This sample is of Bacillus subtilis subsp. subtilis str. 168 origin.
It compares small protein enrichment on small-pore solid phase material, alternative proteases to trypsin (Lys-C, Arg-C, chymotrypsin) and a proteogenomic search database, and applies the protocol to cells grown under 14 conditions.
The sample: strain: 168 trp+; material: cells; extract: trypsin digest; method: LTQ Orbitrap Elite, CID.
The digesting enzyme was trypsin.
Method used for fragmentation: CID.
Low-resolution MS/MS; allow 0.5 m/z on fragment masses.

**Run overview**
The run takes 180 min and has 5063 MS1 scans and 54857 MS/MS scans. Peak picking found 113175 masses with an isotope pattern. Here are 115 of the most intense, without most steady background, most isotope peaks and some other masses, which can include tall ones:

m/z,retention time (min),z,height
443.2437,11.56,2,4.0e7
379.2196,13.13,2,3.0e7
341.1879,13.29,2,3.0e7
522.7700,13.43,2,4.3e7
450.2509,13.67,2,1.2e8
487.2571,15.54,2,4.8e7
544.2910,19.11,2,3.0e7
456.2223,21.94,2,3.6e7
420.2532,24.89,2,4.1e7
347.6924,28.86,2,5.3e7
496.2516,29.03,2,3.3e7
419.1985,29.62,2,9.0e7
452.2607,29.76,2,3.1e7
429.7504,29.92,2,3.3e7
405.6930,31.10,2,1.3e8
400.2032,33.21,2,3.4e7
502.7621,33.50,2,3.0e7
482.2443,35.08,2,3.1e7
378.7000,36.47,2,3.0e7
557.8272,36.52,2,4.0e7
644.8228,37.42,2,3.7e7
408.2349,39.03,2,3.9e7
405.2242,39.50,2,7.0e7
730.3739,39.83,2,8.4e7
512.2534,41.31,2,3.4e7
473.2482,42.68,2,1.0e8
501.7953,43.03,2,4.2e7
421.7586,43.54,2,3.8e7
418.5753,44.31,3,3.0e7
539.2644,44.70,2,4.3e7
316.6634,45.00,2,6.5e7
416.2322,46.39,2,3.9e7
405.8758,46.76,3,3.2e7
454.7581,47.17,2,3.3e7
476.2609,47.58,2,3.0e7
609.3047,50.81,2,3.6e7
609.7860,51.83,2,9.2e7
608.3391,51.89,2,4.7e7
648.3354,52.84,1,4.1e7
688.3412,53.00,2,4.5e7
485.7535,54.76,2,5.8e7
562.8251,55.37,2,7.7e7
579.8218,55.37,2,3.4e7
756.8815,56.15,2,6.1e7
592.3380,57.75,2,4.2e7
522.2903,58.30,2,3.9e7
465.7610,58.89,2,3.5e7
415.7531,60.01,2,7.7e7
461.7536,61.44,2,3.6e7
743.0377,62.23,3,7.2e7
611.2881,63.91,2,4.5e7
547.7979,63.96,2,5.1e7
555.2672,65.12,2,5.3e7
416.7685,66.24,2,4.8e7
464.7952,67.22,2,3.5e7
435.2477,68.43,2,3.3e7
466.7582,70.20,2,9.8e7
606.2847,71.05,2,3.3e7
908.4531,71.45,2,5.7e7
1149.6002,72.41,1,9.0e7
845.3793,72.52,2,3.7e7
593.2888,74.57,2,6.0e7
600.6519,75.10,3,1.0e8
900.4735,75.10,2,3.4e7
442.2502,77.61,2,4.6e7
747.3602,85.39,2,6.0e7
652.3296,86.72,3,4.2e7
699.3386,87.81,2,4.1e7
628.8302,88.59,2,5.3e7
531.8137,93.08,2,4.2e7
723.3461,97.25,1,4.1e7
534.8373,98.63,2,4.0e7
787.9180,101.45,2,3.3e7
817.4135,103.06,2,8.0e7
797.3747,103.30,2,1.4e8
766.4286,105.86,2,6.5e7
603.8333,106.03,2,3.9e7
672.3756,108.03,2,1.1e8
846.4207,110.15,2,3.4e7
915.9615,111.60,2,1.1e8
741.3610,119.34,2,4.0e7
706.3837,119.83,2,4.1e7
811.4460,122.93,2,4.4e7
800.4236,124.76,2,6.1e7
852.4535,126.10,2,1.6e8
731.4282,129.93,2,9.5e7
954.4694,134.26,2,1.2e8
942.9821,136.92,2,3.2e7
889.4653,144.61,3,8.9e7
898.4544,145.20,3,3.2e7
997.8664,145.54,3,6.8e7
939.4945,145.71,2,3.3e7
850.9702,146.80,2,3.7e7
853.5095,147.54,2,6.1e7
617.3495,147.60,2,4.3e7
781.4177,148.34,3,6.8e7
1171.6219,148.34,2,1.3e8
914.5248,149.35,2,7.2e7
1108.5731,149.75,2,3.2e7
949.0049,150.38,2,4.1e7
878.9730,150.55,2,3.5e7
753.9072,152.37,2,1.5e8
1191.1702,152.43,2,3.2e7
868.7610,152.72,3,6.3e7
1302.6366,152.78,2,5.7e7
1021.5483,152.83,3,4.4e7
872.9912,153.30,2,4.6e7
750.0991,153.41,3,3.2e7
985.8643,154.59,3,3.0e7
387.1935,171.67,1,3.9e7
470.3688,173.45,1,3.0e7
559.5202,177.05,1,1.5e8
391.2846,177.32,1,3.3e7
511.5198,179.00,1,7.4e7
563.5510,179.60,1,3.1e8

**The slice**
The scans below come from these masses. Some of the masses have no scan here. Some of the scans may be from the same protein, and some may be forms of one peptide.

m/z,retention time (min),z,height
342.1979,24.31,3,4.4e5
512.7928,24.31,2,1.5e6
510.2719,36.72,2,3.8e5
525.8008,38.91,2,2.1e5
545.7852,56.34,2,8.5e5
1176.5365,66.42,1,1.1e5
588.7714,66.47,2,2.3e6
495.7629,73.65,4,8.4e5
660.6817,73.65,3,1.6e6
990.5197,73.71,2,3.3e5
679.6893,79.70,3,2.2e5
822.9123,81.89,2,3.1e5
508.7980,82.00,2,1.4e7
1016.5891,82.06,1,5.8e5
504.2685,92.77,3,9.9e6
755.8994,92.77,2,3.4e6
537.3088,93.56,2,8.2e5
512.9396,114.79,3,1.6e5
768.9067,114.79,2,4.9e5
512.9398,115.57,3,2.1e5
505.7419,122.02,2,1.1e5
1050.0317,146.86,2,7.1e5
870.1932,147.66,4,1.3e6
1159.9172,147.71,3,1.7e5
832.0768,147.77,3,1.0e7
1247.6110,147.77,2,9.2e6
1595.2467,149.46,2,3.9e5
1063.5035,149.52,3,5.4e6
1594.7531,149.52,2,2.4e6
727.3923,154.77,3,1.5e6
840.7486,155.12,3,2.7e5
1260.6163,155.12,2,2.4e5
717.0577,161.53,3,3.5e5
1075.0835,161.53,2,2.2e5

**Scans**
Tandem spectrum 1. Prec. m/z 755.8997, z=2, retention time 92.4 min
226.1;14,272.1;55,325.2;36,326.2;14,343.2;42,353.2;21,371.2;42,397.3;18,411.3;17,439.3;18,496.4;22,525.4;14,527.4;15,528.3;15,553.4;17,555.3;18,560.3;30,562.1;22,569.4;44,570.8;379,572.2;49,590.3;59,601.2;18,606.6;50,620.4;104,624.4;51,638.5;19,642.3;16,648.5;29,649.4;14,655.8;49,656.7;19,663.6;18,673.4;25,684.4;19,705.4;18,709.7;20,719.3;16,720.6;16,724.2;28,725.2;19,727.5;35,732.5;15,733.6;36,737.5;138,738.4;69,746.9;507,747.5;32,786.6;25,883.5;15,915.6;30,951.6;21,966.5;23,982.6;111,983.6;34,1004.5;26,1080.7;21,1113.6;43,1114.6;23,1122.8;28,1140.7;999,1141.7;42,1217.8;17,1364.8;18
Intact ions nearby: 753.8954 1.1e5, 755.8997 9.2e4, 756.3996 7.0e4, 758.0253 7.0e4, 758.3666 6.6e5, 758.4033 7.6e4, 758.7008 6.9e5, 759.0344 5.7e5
Candidate peptides:
  EAAVPQEIIEHFK (confidence 0.99)
Peak labels: 272.1 = b3, 343.2 = a4, 353.2 = b4-18, 371.2 = b4, 560.3 = y4, 570.8 = y9(2+), 620.4 = y10(2+), 655.8 = y11(2+), 673.4 = y5, 746.9 = p-18(2+), 786.6 = y6, 915.6 = y7, 951.6 = b9, 1080.7 = b10, 1122.8 = y9-18, 1140.7 = y9, 1141.7 = y9 M+1

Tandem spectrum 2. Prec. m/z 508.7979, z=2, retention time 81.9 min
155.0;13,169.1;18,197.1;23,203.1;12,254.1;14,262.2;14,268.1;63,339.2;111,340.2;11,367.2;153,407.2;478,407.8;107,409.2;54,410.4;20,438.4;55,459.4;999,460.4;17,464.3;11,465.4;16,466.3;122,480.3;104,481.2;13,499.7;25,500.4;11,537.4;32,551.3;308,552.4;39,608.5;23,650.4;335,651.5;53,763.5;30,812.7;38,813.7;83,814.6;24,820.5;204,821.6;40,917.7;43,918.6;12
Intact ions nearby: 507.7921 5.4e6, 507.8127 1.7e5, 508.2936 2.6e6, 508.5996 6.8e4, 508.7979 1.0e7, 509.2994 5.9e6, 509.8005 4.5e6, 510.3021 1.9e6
Candidate peptides:
  VPGLVAAFSR (confidence 0.99)
Peak labels: 169.1 = a2, 197.1 = b2, 262.2 = y2, 339.2 = a4, 367.2 = b4, 409.2 = y3, 410.4 = y3 M+1, 438.4 = a5, 459.4 = y9(2+), 466.3 = b5, 480.3 = y4, 481.2 = y4 M+1, 537.4 = b6, 551.3 = y5, 552.4 = y5 M+1, 608.5 = b7, 650.4 = y6, 651.5 = y6 M+1, 763.5 = y7, 820.5 = y8, 821.6 = y8 M+1, 917.7 = y9, 918.6 = y9 M+1

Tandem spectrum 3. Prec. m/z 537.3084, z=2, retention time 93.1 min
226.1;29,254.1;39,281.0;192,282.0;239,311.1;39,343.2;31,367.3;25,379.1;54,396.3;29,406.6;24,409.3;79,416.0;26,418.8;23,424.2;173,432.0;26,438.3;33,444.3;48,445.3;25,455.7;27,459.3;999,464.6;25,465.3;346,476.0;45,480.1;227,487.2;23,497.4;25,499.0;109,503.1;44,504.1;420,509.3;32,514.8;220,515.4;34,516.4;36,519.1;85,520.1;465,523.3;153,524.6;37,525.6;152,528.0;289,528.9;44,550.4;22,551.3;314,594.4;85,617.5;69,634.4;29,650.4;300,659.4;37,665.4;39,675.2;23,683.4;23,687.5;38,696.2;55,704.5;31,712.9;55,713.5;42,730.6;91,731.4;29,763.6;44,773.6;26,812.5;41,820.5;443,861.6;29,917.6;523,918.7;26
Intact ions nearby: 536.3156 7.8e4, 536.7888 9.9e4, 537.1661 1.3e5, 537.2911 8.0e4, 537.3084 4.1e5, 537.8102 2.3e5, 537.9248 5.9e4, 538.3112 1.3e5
Relative to scan 2, the neutral mass is about 57.02 Da heavier. Shared peaks include scan 2's y3, y5, y6, y7, y8, y9 and y9(2+). Moved by the same mass: that scan's b2 to 254.1, b4 to 424.2, b5 to 523.3, b6 to 594.4, b7 to 665.4.
Candidate peptides:
  [+57.0215]-VPGLVAAFSR (confidence 0.85)
Peak labels: 226.1 = a2, 254.1 = b2, 311.1 = b3, 396.3 = a4, 409.3 = y3, 424.2 = b4, 459.3 = y9(2+), 523.3 = b5, 551.3 = y5, 594.4 = b6, 650.4 = y6, 665.4 = b7, 763.6 = y7, 812.5 = b8, 820.5 = y8, 917.6 = y9, 918.7 = y9 M+1

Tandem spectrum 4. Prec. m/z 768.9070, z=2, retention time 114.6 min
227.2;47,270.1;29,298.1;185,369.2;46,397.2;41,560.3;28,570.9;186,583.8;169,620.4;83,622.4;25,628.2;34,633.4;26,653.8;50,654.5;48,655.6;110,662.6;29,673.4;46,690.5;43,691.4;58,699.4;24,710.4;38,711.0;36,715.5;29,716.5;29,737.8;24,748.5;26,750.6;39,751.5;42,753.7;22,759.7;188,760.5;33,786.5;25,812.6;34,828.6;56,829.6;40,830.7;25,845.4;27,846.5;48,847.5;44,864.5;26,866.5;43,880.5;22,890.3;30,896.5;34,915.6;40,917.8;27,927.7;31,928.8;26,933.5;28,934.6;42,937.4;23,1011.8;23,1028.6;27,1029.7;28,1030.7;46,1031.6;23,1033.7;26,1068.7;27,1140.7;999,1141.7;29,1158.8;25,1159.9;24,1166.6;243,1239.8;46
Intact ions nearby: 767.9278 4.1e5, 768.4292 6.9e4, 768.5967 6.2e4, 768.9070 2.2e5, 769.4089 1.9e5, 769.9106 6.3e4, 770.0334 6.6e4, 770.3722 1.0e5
Relative to scan 1, this peptide measures about 26.01 Da heavier. Recurring here: that scan's y4, y5, y6, y7, y9, y9(2+) and y10(2+). Shifted by that mass: that scan's b3 to 298.1, b4 to 397.2.
Candidate peptides:
  [+26.0157]-EAAVPQEIIEHFK (confidence 0.90)
Peak labels: 227.2 = b2, 270.1 = a3, 298.1 = b3, 369.2 = a4, 397.2 = b4, 560.3 = y4, 570.9 = y9(2+), 620.4 = y10(2+), 622.4 = b6, 673.4 = y5, 691.4 = y12(2+), 751.5 = b7, 759.7 = p-18(2+), 786.5 = y6, 846.5 = b8-18, 864.5 = b8, 915.6 = y7, 1140.7 = y9, 1141.7 = y9 M+1, 1239.8 = y10

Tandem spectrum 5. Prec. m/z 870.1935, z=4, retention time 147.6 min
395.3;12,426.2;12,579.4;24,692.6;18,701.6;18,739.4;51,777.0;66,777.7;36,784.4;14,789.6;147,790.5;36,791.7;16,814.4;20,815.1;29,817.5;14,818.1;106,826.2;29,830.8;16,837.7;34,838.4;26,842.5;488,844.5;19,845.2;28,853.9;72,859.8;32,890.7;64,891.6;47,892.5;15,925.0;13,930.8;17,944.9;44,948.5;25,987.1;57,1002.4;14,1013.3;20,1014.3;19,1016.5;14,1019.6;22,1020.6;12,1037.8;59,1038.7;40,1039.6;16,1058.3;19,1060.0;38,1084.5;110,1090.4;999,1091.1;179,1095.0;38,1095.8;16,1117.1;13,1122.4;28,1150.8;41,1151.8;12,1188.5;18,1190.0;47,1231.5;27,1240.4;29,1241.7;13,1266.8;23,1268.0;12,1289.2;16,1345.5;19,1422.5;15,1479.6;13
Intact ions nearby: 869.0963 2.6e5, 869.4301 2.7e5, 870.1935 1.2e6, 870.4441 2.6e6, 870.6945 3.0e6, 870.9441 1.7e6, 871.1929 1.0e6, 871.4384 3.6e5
Candidate peptides:
  LPPNVDFYSASVYHSLGIDHDLFTPIFAVSR (confidence 0.99)
Peak labels: 579.4 = y5, 789.6 = y7, 790.5 = y7 M+1, 890.7 = y8, 891.6 = y8 M+1, 944.9 = y17(2+), 948.5 = y25(3+), 1037.8 = y9, 1090.4 = y29(3+), 1095.0 = y19(2+), 1122.4 = y30(3+), 1150.8 = y10, 1151.8 = y10 M+1, 1266.8 = y23(2+)

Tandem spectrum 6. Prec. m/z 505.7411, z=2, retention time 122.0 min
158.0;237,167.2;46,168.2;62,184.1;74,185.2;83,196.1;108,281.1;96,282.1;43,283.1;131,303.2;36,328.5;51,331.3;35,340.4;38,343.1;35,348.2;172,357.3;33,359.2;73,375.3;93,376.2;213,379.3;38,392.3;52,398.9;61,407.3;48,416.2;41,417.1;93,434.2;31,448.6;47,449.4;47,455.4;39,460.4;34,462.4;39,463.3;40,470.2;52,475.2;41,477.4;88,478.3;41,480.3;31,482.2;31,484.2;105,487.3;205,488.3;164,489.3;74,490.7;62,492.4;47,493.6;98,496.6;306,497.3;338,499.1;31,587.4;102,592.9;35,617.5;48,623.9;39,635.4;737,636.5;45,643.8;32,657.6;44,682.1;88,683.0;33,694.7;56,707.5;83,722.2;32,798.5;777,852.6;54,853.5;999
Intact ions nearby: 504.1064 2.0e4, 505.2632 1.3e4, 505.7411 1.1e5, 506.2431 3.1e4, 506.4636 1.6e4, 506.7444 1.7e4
Candidate peptides:
  [+26.0157]-WYEMSIR (confidence 0.80)
Peak labels: 158.0 = y1-17, 185.2 = a1, 348.2 = a2, 357.3 = y3-18, 375.3 = y3, 376.2 = b2, 477.4 = a3, 487.3 = b3-18, 496.6 = p-18(2+), 617.5 = y5-18, 635.4 = y5, 798.5 = y6

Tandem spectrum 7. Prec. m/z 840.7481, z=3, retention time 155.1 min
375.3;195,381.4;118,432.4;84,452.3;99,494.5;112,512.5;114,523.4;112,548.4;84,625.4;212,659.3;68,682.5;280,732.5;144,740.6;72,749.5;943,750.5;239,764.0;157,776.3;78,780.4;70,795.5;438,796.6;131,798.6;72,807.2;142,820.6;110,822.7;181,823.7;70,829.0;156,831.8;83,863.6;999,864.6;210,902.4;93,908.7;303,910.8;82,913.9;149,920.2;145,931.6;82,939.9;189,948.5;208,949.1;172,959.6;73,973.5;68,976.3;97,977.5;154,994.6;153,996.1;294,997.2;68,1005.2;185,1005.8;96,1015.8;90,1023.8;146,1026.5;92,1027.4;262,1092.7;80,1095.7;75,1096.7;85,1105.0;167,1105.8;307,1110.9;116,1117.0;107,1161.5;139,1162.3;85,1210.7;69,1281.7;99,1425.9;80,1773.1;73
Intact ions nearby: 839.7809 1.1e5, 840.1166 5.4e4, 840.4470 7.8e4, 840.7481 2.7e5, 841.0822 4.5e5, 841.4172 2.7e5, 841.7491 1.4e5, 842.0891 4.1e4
Candidate peptides:
  [+26.0157]-TAISLLGLLDSEADTMNPEANYR (confidence 0.85)
Peak labels: 375.3 = y6(2+), 381.4 = b4-18, 432.4 = y7(2+), 452.3 = y3, 494.5 = b5-18, 512.5 = b5, 523.4 = y4, 548.4 = y9(2+), 625.4 = b6, 682.5 = b7, 732.5 = y6-17, 740.6 = y13-18(2+), 749.5 = y6, 750.5 = y6 M+1, 764.0 = b15(2+), 795.5 = b8, 796.6 = b8 M+1, 807.2 = y14(2+), 820.6 = b16-18(2+), 863.6 = y7 or y15(2+), 908.7 = b9, 920.2 = y16(2+), 948.5 = y17(2+), 977.5 = y8-17, 994.6 = y8, 1005.2 = y18(2+), 1023.8 = b10, 1095.7 = y9, 1105.0 = y20(2+), 1110.9 = b11, 1161.5 = y21(2+), 1210.7 = y10, 1281.7 = y11, 1425.9 = b14

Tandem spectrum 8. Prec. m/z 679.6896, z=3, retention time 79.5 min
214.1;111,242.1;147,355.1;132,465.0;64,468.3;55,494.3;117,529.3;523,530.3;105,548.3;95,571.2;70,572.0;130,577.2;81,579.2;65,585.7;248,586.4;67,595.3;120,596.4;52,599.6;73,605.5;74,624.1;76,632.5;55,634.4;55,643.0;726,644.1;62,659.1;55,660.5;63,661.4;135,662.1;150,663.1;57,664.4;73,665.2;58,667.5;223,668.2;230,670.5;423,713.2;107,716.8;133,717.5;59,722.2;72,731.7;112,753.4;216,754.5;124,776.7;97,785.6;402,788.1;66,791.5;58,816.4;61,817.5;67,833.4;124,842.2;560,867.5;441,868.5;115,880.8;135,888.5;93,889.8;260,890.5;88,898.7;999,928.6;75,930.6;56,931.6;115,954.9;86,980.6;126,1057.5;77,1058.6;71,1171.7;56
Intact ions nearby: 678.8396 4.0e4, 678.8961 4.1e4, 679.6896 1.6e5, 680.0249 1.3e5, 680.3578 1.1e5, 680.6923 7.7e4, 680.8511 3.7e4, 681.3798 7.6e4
Candidate peptides:
  [+57.0215]-ALILHADHELNASTFTAR (confidence 0.85)
Peak labels: 214.1 = a2, 242.1 = b2, 355.1 = b3, 465.0 = b8(2+), 468.3 = b4, 494.3 = y4, 529.3 = b9(2+), 585.7 = b10(2+), 595.3 = y5, 596.4 = y5 M+1, 605.5 = b5, 643.0 = b11(2+), 664.4 = y6-18, 716.8 = y13(2+), 722.2 = b13(2+), 753.4 = y7, 754.5 = y7 M+1, 785.6 = y14(2+), 791.5 = b7, 842.2 = y15(2+), 867.5 = y8, 868.5 = y8 M+1, 898.7 = y16(2+), 928.6 = b8, 954.9 = y17(2+), 980.6 = y9, 1057.5 = b9

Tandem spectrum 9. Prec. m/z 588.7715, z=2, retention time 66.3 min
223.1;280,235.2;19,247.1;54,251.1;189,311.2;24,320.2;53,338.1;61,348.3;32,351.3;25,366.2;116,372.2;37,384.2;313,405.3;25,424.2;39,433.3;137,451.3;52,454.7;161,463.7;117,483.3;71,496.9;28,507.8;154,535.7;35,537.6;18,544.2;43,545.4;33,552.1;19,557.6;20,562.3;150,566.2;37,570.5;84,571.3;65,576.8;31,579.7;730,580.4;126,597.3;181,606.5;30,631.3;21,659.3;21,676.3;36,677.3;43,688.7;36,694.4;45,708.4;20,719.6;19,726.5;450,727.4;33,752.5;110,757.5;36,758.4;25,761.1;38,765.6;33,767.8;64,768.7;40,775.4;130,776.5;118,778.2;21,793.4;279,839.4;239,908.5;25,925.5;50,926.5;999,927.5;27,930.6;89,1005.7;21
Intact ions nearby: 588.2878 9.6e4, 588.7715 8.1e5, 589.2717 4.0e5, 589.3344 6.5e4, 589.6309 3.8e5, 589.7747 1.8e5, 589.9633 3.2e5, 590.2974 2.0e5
Candidate peptides:
  SYSLENVHPM (confidence 0.99)
Peak labels: 223.1 = a2, 247.1 = y2, 251.1 = b2, 320.2 = b3-18, 338.1 = b3, 366.2 = y3-18, 384.2 = y3, 433.3 = b4-18, 451.3 = b4, 454.7 = y8-18(2+), 463.7 = y8(2+), 483.3 = y4, 562.3 = b5-18, 579.7 = p-18(2+), 597.3 = y5, 676.3 = b6-18, 677.3 = b6-17, 694.4 = b6, 708.4 = y6-18, 726.5 = y6, 727.4 = y6 M+1, 775.4 = b7-18, 793.4 = b7, 839.4 = y7, 908.5 = y8-18, 926.5 = y8, 927.5 = y8 M+1, 930.6 = b8

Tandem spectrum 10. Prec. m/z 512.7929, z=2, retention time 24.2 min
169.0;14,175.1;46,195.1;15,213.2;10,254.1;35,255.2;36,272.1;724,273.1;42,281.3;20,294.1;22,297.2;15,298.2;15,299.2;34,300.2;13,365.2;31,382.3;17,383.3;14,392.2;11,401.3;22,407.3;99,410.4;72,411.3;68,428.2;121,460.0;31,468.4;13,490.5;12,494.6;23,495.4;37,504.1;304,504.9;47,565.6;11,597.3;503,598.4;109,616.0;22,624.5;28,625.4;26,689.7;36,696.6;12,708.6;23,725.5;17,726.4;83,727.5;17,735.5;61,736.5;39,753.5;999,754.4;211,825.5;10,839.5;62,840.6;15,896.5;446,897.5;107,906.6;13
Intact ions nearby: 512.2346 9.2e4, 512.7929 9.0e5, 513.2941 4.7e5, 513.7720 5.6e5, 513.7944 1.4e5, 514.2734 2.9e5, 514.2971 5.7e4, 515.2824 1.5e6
Candidate peptides:
  KGLEPVEPR (confidence 0.99)
Peak labels: 175.1 = y1, 254.1 = y2-18, 255.2 = y2-17, 272.1 = y2, 299.2 = b3, 401.3 = y3, 410.4 = b4-18, 428.2 = b4, 504.1 = p-18(2+), 597.3 = y5, 598.4 = y5 M+1, 624.5 = b6, 726.4 = y6, 727.5 = y6 M+1, 735.5 = b7-18, 753.5 = b7, 754.4 = b7 M+1, 839.5 = y7, 840.6 = y7 M+1, 896.5 = y8, 897.5 = y8 M+1

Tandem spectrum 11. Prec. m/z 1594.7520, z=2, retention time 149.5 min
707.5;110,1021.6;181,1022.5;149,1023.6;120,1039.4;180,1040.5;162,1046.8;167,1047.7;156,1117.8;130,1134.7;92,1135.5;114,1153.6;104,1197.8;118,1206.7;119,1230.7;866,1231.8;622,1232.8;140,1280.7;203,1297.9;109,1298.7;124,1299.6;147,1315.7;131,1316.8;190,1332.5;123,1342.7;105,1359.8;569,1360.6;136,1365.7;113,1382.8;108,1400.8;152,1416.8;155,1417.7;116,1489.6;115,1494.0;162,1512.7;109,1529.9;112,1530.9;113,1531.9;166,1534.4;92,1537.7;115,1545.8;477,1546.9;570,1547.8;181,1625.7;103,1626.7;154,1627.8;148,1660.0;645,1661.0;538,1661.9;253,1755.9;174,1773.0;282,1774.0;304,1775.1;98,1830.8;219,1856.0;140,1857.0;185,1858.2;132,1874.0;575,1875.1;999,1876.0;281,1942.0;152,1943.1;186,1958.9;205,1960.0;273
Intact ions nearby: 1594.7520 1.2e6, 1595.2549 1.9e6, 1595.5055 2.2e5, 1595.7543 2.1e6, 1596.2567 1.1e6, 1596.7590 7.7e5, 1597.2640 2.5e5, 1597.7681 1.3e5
Candidate peptides:
  EDYGIAENFLYTLNGEEPSPIEVEAFNK (confidence 0.90)
Peak labels: 707.5 = y6, 1039.4 = b9, 1046.8 = y9, 1134.7 = b10-18, 1135.5 = b10-17, 1230.7 = y11, 1231.8 = y11 M+1, 1298.7 = b11-17, 1315.7 = b11, 1342.7 = y12-17, 1359.8 = y12, 1360.6 = y12 M+1, 1416.8 = b12, 1417.7 = b12 M+1, 1512.7 = b13-17, 1529.9 = b13, 1530.9 = b13 M+1, 1545.8 = y14, 1546.9 = y14 M+1, 1625.7 = b14-18, 1660.0 = y15, 1661.0 = y15 M+1, 1755.9 = y16-17, 1773.0 = y16, 1774.0 = y16 M+1, 1856.0 = y17-18, 1874.0 = y17, 1942.0 = b17-17, 1943.1 = b17-17 M+1, 1958.9 = b17, 1960.0 = b17 M+1

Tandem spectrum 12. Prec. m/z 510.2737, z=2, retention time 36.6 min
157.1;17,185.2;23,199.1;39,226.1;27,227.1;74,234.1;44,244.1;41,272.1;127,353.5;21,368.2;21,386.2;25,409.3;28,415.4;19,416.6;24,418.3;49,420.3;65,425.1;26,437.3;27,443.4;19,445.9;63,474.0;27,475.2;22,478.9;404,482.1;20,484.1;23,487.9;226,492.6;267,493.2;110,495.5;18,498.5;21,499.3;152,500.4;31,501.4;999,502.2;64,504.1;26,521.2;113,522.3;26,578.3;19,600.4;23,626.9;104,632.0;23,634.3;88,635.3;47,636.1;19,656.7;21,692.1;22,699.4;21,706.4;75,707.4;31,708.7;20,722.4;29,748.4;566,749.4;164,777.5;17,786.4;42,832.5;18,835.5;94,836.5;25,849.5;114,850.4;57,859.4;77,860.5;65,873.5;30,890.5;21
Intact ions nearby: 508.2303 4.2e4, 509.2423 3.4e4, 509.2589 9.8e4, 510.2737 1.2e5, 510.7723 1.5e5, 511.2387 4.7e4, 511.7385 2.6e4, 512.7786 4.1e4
Candidate peptides:
  [+57.0215]-LTNLTGESK (confidence 0.85)
Peak labels: 234.1 = y2, 244.1 = a2, 272.1 = b2, 368.2 = b3-18, 386.2 = b3, 420.3 = y4, 499.3 = b4, 500.4 = b4 M+1, 501.4 = p-18(2+), 521.2 = y5, 522.3 = y5 M+1, 600.4 = b5, 634.3 = y6, 635.3 = y6 M+1, 748.4 = y7, 749.4 = y7 M+1, 786.4 = b7, 849.5 = y8, 850.4 = y8 M+1, 873.5 = b8

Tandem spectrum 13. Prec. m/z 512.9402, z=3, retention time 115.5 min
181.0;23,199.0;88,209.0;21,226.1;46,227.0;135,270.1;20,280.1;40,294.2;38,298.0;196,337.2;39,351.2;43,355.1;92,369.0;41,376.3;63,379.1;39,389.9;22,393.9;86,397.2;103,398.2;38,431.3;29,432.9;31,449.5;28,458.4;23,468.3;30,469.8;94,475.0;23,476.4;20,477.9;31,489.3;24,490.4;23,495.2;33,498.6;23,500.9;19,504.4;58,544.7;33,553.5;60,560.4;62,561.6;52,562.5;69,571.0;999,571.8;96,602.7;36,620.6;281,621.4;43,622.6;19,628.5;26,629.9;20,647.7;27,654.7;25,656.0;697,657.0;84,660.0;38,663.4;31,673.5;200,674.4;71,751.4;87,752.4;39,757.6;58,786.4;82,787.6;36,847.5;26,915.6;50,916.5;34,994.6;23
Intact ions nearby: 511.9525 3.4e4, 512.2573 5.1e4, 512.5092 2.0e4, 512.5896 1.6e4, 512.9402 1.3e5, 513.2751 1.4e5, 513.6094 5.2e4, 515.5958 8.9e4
Same neutral mass as scan 4, at another charge. Recurring here: scan 4's b4, b7, y4, y5, y6, y7, y9(2+) and y10(2+).
Candidate peptides:
  [+26.0157]-EAAVPQEIIEHFK (confidence 0.80)
Peak labels: 199.0 = a2 or b4(2+), 227.0 = b2, 270.1 = a3, 280.1 = b3-18, 294.2 = y2, 298.0 = b3, 393.9 = y6(2+), 397.2 = b4, 398.2 = b4 M+1, 431.3 = y3, 458.4 = y7(2+), 560.4 = y4, 571.0 = y9(2+), 620.6 = y10(2+), 656.0 = y11(2+), 673.5 = y5, 674.4 = y5 M+1, 751.4 = b7, 752.4 = b7 M+1, 786.4 = y6, 787.6 = y6 M+1, 915.6 = y7, 916.5 = y7 M+1

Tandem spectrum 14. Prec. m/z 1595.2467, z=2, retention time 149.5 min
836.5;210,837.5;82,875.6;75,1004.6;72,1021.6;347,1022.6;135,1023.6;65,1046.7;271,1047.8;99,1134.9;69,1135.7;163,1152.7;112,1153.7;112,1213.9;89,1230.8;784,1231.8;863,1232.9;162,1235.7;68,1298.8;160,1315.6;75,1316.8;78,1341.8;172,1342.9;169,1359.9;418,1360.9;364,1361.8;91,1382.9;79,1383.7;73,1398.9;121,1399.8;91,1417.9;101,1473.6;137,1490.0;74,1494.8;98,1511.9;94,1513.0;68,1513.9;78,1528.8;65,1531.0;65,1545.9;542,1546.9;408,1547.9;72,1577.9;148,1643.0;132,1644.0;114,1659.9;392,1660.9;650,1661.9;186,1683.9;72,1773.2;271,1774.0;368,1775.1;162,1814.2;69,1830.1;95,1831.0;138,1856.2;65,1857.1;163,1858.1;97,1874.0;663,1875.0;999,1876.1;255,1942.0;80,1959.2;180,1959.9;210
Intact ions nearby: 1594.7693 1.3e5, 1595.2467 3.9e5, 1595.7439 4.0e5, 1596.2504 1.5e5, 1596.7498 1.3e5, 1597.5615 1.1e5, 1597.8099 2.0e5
Relative to scan 11, the neutral mass is about 0.99 Da heavier. Recurring here: that scan's b11, y9, y11, y12 and y14.
Candidate peptides:
  EDYGIAENFLYTLN[+0.9840]GEEPSPIEVEAFNK (confidence 0.75)
  EDYGIAEN[+0.9840]FLYTLNGEEPSPIEVEAFNK (confidence 0.10)
Peak labels (best match): 836.5 = y7, 837.5 = y7 M+1, 875.6 = b8-17, 1021.6 = b9-18, 1046.7 = y9, 1047.8 = y9 M+1, 1135.7 = b10-17, 1152.7 = b10, 1230.8 = y11, 1298.8 = b11-17, 1315.6 = b11, 1341.8 = y12-18, 1342.9 = y12-18 M+1, 1359.9 = y12, 1360.9 = y12 M+1, 1382.9 = y25-18(2+), 1473.6 = y26(2+), 1511.9 = b13-18, 1513.0 = b13-18 M+1, 1528.8 = y14-17, 1531.0 = y27(2+), 1545.9 = y14, 1546.9 = y14 M+1, 1643.0 = y15-18, 1644.0 = y15-18 M+1, 1660.9 = y15, 1661.9 = y15 M+1, 1683.9 = b15-18, 1774.0 = y16, 1775.1 = y16 M+1, 1831.0 = b16, 1857.1 = y17-18, 1858.1 = y17-18 M+1, 1875.0 = y17, 1876.1 = y17 M+1, 1942.0 = b17-18, 1959.9 = b17

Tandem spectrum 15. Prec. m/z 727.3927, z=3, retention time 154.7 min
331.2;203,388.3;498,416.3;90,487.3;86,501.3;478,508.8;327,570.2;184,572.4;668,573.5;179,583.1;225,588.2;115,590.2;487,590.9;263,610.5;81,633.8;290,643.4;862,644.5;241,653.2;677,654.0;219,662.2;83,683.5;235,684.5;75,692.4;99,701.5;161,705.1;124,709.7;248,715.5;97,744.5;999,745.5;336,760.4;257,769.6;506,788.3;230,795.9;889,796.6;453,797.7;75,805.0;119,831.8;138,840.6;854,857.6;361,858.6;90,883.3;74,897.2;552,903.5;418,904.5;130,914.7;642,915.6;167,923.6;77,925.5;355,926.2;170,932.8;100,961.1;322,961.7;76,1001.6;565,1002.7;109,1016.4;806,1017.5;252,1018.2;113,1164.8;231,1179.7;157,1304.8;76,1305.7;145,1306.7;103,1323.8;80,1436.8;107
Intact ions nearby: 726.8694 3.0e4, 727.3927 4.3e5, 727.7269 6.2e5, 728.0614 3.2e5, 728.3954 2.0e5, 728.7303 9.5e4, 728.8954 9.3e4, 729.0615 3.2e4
Candidate peptides:
  [+57.0215]-VC[+57.0215]VATLSDIYSGITAAIGALK (confidence 0.50)
Peak labels: 331.2 = y3, 388.3 = y4, 416.3 = b3, 487.3 = b4, 501.3 = y5, 570.2 = b5-18, 572.4 = y6, 573.5 = y6 M+1, 583.1 = y12(2+), 588.2 = b5, 590.2 = b10(2+), 633.8 = b11(2+), 643.4 = y7, 644.5 = y7 M+1, 653.2 = b12-18(2+), 662.2 = b12(2+), 683.5 = b6-18, 684.5 = b6-18 M+1, 701.5 = b6, 744.5 = y8, 745.5 = y8 M+1, 760.4 = a7 or b14-18(2+), 769.6 = b14(2+), 788.3 = b7, 795.9 = b15-18(2+), 805.0 = b15(2+), 840.6 = b16(2+), 857.6 = y9, 858.6 = y9 M+1, 883.3 = y18(2+), 897.2 = b17(2+), 903.5 = b8, 904.5 = b8 M+1, 914.7 = y10, 915.6 = y10 M+1, 923.6 = y19-18(2+), 925.5 = b18(2+), 932.8 = y19(2+), 961.1 = b19(2+), 1001.6 = y11, 1002.7 = y11 M+1, 1016.4 = b9, 1164.8 = y12, 1179.7 = b10, 1323.8 = b12, 1436.8 = b13

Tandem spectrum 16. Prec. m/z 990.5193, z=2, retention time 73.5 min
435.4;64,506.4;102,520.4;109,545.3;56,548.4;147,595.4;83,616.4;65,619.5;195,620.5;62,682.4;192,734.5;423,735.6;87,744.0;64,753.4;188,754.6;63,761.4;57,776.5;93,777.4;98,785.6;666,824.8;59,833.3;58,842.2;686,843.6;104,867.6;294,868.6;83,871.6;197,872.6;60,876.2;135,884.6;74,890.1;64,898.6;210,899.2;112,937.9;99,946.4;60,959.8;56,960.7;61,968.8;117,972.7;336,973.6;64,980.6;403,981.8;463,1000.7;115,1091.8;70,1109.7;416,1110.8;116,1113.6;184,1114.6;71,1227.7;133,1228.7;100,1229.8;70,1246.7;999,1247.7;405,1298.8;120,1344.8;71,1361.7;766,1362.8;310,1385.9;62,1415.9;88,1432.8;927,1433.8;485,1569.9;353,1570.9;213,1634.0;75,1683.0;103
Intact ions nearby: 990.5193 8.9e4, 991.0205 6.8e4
Compared with scan 8, the neutral mass is about 57.02 Da lighter. The peaks in common include that scan's y5, y7, y8, y9, y14(2+), y15(2+) and y16(2+). Shifted by that mass: scan 8's b5 to 548.4, b7 to 734.5, b8 to 871.6, b9 to 1000.7.
Candidate peptides:
  ALILHADHELNASTFTAR (confidence 0.99)
Peak labels: 520.4 = a5, 548.4 = b5, 595.4 = y5, 619.5 = b6, 620.5 = b6 M+1, 682.4 = y6, 734.5 = b7, 735.6 = b7 M+1, 744.0 = b14(2+), 753.4 = y7, 754.6 = y7 M+1, 776.5 = y14-18(2+), 785.6 = y14(2+), 842.2 = y15(2+), 843.6 = a8, 867.6 = y8, 868.6 = y8 M+1, 871.6 = b8, 872.6 = b8 M+1, 898.6 = y16(2+), 980.6 = y9, 981.8 = p-18(2+), 1000.7 = b9, 1091.8 = y10-18, 1109.7 = y10, 1110.8 = y10 M+1, 1113.6 = b10, 1114.6 = b10 M+1, 1227.7 = b11, 1246.7 = y11, 1247.7 = y11 M+1, 1298.8 = b12, 1344.8 = y12-17, 1361.7 = y12, 1362.8 = y12 M+1, 1385.9 = b13, 1432.8 = y13, 1433.8 = y13 M+1, 1569.9 = y14, 1570.9 = y14 M+1, 1634.0 = b15, 1683.0 = y15

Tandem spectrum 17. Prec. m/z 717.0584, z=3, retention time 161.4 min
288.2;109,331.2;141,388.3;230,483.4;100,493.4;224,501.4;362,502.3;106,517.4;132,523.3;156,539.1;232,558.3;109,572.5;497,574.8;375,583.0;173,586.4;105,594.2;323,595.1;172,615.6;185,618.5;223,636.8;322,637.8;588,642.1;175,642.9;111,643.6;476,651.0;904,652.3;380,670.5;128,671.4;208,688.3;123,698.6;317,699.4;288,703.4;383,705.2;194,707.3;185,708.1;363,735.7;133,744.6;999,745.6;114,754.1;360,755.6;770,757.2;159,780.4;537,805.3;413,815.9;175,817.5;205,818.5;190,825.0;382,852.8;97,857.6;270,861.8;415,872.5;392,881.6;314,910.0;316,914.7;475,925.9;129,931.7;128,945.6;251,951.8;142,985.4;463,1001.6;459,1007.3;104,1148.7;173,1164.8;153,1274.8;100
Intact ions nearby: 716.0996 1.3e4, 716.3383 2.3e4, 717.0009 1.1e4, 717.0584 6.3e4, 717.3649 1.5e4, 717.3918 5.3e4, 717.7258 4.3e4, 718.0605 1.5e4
Candidate peptides:
  [+26.0157]-VC[+57.0215]VATLSDIYSGITAAIGALK (confidence 0.70)
Peak labels: 331.2 = y3, 388.3 = y4, 483.4 = y5-18, 501.4 = y5, 502.3 = y5 M+1, 572.5 = y6, 574.8 = b10(2+), 583.0 = y12(2+), 618.5 = b11(2+), 643.6 = y7, 670.5 = b6, 703.4 = b13(2+), 744.6 = y8, 745.6 = y8 M+1, 754.1 = b14(2+), 825.0 = b16(2+), 857.6 = y9, 872.5 = b8, 881.6 = b17(2+), 910.0 = b18(2+), 914.7 = y10, 945.6 = b19(2+), 985.4 = b9, 1001.6 = y11, 1148.7 = b10, 1164.8 = y12

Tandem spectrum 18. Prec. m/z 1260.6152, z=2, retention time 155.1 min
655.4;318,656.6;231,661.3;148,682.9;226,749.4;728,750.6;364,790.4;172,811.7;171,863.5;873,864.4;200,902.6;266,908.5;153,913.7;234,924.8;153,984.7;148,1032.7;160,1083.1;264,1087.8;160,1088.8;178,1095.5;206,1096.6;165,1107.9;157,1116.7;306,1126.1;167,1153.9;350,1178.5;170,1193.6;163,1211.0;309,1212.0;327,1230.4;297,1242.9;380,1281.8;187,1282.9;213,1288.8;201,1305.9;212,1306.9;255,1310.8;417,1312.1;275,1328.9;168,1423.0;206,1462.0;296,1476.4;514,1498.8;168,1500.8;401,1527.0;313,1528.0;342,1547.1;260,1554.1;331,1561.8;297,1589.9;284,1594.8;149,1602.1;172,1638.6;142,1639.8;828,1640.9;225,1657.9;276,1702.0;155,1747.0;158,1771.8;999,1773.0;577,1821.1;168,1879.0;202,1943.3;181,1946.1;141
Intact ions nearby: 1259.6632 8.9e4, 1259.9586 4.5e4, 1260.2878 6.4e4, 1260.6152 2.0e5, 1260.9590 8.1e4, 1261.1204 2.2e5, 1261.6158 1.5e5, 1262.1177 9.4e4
Candidate peptides:
  [+26.0157]-TAISLLGLLDSEADTMNPEANYR (confidence 0.40)
Peak labels: 749.4 = y6, 863.5 = y7, 864.4 = y7 M+1, 908.5 = b9, 1095.5 = y9, 1096.6 = y9 M+1, 1193.6 = y10-17, 1281.8 = y11, 1310.8 = b13, 1527.0 = b15, 1528.0 = b15 M+1, 1594.8 = y14-18, 1639.8 = b16-18, 1640.9 = b16-18 M+1, 1657.9 = b16, 1771.8 = b17, 1773.0 = b17 M+1

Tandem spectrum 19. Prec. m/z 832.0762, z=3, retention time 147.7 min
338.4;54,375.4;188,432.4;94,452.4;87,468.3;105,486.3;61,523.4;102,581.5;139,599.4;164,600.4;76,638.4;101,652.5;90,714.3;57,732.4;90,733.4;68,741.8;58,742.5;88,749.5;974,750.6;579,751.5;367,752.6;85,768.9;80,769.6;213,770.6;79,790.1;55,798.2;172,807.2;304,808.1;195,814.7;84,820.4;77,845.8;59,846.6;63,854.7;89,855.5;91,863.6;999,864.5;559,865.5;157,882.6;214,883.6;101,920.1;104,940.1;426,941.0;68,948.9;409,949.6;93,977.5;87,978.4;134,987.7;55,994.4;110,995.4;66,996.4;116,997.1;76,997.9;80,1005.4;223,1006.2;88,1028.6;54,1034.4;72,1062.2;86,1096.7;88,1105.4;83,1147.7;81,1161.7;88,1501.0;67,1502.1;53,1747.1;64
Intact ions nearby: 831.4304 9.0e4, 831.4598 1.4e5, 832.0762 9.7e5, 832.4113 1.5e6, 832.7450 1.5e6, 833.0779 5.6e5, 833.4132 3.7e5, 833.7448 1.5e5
Against scan 7, this peptide measures about 26.02 Da lighter. Recurring here: that scan's y7(2+), y8, y14(2+), y16(2+), y17(2+), y18(2+), y20(2+) and y21(2+). Shifted by that mass: that scan's b5 to 486.3, b6 to 599.4, b8 to 769.6, b9 to 882.6, b10 to 997.9.
Candidate peptides:
  TAISLLGLLDSEADTMNPEANYR (confidence 0.99)
Peak labels: 338.4 = y2, 375.4 = y6(2+), 432.4 = y7(2+), 452.4 = y3, 468.3 = b5-18, 486.3 = b5, 523.4 = y4, 581.5 = b6-18, 599.4 = b6, 600.4 = b6 M+1, 638.4 = b7-18, 652.5 = y5, 732.4 = y6-17, 749.5 = y6, 750.6 = y6 M+1, 769.6 = b8, 770.6 = b8 M+1, 798.2 = y14-18(2+), 807.2 = y14(2+), 846.6 = y7-17, 854.7 = a9 or y15-18(2+), 863.6 = y7 or y15(2+), 882.6 = b9, 883.6 = b9 M+1, 920.1 = y16(2+), 948.9 = y17(2+), 977.5 = y8-17 or b19-18(2+), 994.4 = y8, 995.4 = y8 M+1, 997.9 = b10, 1005.4 = y18(2+), 1105.4 = y20(2+), 1161.7 = y21(2+), 1501.0 = b15, 1502.1 = b15 M+1

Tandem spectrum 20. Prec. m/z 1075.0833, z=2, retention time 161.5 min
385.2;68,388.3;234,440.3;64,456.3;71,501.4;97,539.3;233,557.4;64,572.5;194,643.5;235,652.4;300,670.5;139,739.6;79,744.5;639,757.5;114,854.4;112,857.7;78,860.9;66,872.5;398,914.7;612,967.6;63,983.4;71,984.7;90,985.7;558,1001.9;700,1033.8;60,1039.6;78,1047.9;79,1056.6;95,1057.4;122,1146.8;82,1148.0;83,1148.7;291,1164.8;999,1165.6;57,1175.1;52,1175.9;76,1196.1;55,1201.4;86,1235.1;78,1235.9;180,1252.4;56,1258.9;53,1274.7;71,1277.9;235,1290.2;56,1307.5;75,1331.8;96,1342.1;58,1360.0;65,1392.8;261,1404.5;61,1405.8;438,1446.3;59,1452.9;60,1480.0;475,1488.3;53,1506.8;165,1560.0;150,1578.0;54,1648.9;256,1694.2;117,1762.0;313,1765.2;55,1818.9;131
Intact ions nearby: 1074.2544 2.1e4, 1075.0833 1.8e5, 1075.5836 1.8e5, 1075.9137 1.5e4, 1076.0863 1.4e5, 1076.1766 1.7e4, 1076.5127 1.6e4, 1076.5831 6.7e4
Candidate peptides:
  [+26.0157]-VC[+57.0215]VATLSDIYSGITAAIGALK (confidence 0.90)
Peak labels: 385.2 = b3, 388.3 = y4, 456.3 = b4, 501.4 = y5, 539.3 = b5-18, 557.4 = b5, 572.5 = y6, 643.5 = y7, 652.4 = b6-18, 670.5 = b6, 739.6 = b7-18, 744.5 = y8, 757.5 = b7, 854.4 = b8-18, 857.7 = y9, 872.5 = b8, 914.7 = y10, 967.6 = b9-18, 984.7 = y11-17, 985.7 = b9, 1001.9 = y11, 1146.8 = y12-18, 1148.7 = b10, 1164.8 = y12, 1235.9 = b11, 1274.7 = b12-18, 1277.9 = y13, 1392.8 = y14, 1405.8 = b13, 1480.0 = y15, 1506.8 = b14, 1560.0 = b15-18, 1578.0 = b15, 1648.9 = b16, 1694.2 = y17, 1762.0 = b17, 1765.2 = y18, 1818.9 = b18

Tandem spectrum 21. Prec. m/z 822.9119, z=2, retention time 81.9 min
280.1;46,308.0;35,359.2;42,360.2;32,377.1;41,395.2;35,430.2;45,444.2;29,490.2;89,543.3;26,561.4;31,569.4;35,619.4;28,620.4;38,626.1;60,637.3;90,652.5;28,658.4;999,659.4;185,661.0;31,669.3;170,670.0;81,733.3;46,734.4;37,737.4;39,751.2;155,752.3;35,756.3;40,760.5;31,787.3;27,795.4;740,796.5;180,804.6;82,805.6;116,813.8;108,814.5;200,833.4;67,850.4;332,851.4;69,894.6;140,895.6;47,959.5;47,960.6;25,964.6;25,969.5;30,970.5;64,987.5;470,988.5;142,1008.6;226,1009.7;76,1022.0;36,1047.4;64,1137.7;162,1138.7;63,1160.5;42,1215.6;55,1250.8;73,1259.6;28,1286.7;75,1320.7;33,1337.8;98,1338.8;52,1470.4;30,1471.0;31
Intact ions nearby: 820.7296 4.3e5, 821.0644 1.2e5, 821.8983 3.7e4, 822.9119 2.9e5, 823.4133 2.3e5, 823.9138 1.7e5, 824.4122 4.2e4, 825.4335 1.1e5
Candidate peptides:
  [+57.0215]-SYSLENVHPMAALR (confidence 0.70)
Peak labels: 280.1 = a2, 308.0 = b2, 359.2 = y3, 377.1 = b3-18, 395.2 = b3, 430.2 = y4, 490.2 = b4-18, 543.3 = y5-18, 561.4 = y5, 569.4 = y10(2+), 619.4 = b5-18, 637.3 = b5, 658.4 = y6, 659.4 = y6 M+1, 669.3 = y12(2+), 733.3 = b6-18, 751.2 = y13(2+) or b6, 795.4 = y7, 796.5 = y7 M+1, 813.8 = p-18(2+), 833.4 = b7-17, 850.4 = b7, 851.4 = b7 M+1, 894.6 = y8, 895.6 = y8 M+1, 959.5 = a8, 969.5 = b8-18, 970.5 = b8-17, 987.5 = b8, 988.5 = b8 M+1, 1008.6 = y9, 1009.7 = y9 M+1, 1137.7 = y10, 1138.7 = y10 M+1, 1215.6 = b10, 1286.7 = b11, 1320.7 = y12-17, 1337.8 = y12, 1338.8 = y12 M+1

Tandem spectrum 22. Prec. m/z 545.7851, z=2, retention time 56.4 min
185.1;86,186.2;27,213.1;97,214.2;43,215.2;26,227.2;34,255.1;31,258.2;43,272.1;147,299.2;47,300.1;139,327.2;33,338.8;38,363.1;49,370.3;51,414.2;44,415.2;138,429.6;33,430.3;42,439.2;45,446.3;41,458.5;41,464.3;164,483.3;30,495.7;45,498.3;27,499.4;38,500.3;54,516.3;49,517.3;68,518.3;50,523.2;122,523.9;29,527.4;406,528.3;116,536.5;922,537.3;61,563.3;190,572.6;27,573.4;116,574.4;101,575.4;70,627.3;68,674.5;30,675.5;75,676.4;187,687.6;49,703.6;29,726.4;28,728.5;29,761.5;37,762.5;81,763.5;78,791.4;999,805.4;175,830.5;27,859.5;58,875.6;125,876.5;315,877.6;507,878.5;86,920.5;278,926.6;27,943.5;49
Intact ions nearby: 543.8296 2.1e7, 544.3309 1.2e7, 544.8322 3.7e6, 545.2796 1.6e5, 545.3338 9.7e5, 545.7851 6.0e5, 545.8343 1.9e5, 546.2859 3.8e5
Candidate peptides:
  [+57.0215]-IEDIVTSEK (confidence 0.85)
Peak labels: 258.2 = y2-18, 272.1 = a2, 300.1 = b2, 363.1 = y3, 415.2 = b3, 446.3 = y4-18, 464.3 = y4, 536.5 = p-18(2+), 563.3 = y5, 627.3 = b5, 676.4 = y6, 728.5 = b6, 791.4 = y7, 920.5 = y8

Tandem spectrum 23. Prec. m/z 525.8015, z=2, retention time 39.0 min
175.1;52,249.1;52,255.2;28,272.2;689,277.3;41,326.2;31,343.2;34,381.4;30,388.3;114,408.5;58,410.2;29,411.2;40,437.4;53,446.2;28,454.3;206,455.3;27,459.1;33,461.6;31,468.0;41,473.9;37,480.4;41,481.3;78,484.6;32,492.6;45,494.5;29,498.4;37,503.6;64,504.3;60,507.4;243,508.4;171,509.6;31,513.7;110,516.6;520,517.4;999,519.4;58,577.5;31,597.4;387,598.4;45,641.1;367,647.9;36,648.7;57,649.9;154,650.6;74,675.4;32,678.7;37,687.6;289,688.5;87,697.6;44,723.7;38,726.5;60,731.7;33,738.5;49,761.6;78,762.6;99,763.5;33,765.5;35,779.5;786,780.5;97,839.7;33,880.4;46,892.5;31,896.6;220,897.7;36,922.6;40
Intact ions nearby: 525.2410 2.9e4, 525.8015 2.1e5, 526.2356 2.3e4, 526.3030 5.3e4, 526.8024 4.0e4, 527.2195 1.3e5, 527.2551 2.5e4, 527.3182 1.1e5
Relative to scan 10, this peptide measures about 26.02 Da heavier. Shared peaks include scan 10's y1, y2, y5, y6 and y8. Moved by the same mass: that scan's b4 to 454.3, b6 to 650.6, b7 to 779.5.
Candidate peptides:
  [+26.0157]-KGLEPVEPR (confidence 0.70)
Peak labels: 175.1 = y1, 255.2 = y2-17, 272.2 = y2, 437.4 = b4-17, 454.3 = b4, 455.3 = b4 M+1, 516.6 = p-18(2+), 597.4 = y5, 598.4 = y5 M+1, 650.6 = b6, 726.5 = y6, 762.6 = b7-17, 763.5 = b7-17 M+1, 779.5 = b7, 780.5 = b7 M+1, 896.6 = y8, 897.7 = y8 M+1

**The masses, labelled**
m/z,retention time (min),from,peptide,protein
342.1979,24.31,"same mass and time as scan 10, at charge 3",KGLEPVEPR,citZ
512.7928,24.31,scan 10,KGLEPVEPR,citZ
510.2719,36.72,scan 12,[+57.0215]-LTNLTGESK,citZ
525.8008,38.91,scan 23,[+26.0157]-KGLEPVEPR (uncertain),"citZ, if the peptide is right"
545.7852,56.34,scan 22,[+57.0215]-IEDIVTSEK,citZ
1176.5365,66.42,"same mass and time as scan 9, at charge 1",SYSLENVHPM,citZ
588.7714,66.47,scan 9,SYSLENVHPM,citZ
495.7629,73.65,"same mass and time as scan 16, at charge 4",ALILHADHELNASTFTAR,citZ
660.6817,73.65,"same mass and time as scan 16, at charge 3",ALILHADHELNASTFTAR,citZ
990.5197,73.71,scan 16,ALILHADHELNASTFTAR,citZ
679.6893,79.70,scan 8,[+57.0215]-ALILHADHELNASTFTAR,citZ
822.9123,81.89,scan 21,[+57.0215]-SYSLENVHPMAALR (uncertain),"citZ, if the peptide is right"
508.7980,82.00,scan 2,VPGLVAAFSR,citZ
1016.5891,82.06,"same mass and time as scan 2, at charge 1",VPGLVAAFSR,citZ
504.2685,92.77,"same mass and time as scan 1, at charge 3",EAAVPQEIIEHFK,citZ
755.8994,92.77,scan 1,EAAVPQEIIEHFK,citZ
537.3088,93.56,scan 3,[+57.0215]-VPGLVAAFSR,citZ
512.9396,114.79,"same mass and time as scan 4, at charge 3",[+26.0157]-EAAVPQEIIEHFK,citZ
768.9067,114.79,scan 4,[+26.0157]-EAAVPQEIIEHFK,citZ
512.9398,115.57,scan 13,[+26.0157]-EAAVPQEIIEHFK (uncertain),"citZ, if the peptide is right"
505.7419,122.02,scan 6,[+26.0157]-WYEMSIR (uncertain),"citZ, if the peptide is right"
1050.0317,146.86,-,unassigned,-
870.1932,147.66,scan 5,LPPNVDFYSASVYHSLGIDHDLFTPIFAVSR,citZ
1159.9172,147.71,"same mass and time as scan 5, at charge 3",LPPNVDFYSASVYHSLGIDHDLFTPIFAVSR,citZ
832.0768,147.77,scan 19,TAISLLGLLDSEADTMNPEANYR,citZ
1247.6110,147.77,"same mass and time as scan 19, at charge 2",TAISLLGLLDSEADTMNPEANYR,citZ
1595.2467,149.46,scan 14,EDYGIAENFLYTLN[+0.9840]GEEPSPIEVEAFNK (site uncertain),citZ
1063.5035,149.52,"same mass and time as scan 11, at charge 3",EDYGIAENFLYTLNGEEPSPIEVEAFNK,citZ
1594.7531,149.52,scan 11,EDYGIAENFLYTLNGEEPSPIEVEAFNK,citZ
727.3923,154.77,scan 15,[+57.0215]-VC[+57.0215]VATLSDIYSGITAAIGALK (uncertain),"citZ, if the peptide is right"
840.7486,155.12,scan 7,[+26.0157]-TAISLLGLLDSEADTMNPEANYR,citZ
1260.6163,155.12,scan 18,[+26.0157]-TAISLLGLLDSEADTMNPEANYR (only a guess),"citZ, if the peptide is right"
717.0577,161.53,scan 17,[+26.0157]-VC[+57.0215]VATLSDIYSGITAAIGALK (uncertain),"citZ, if the peptide is right"
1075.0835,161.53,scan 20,[+26.0157]-VC[+57.0215]VATLSDIYSGITAAIGALK,citZ

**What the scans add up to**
- Scans 1, 2, 3, 4, 5, 7, 8, 9, 10, 11, 12, 14, 16, 19, 20 and 22: 11 peptides of Citrate synthase 2 (citZ, P39120). These scans cover residues 69-91, 96-118, 127-136, 139-214, 277-285, 293-301 and 303-333 of its 372 residues. Scans 6, 13, 15, 17, 18, 21 and 23 may belong here too.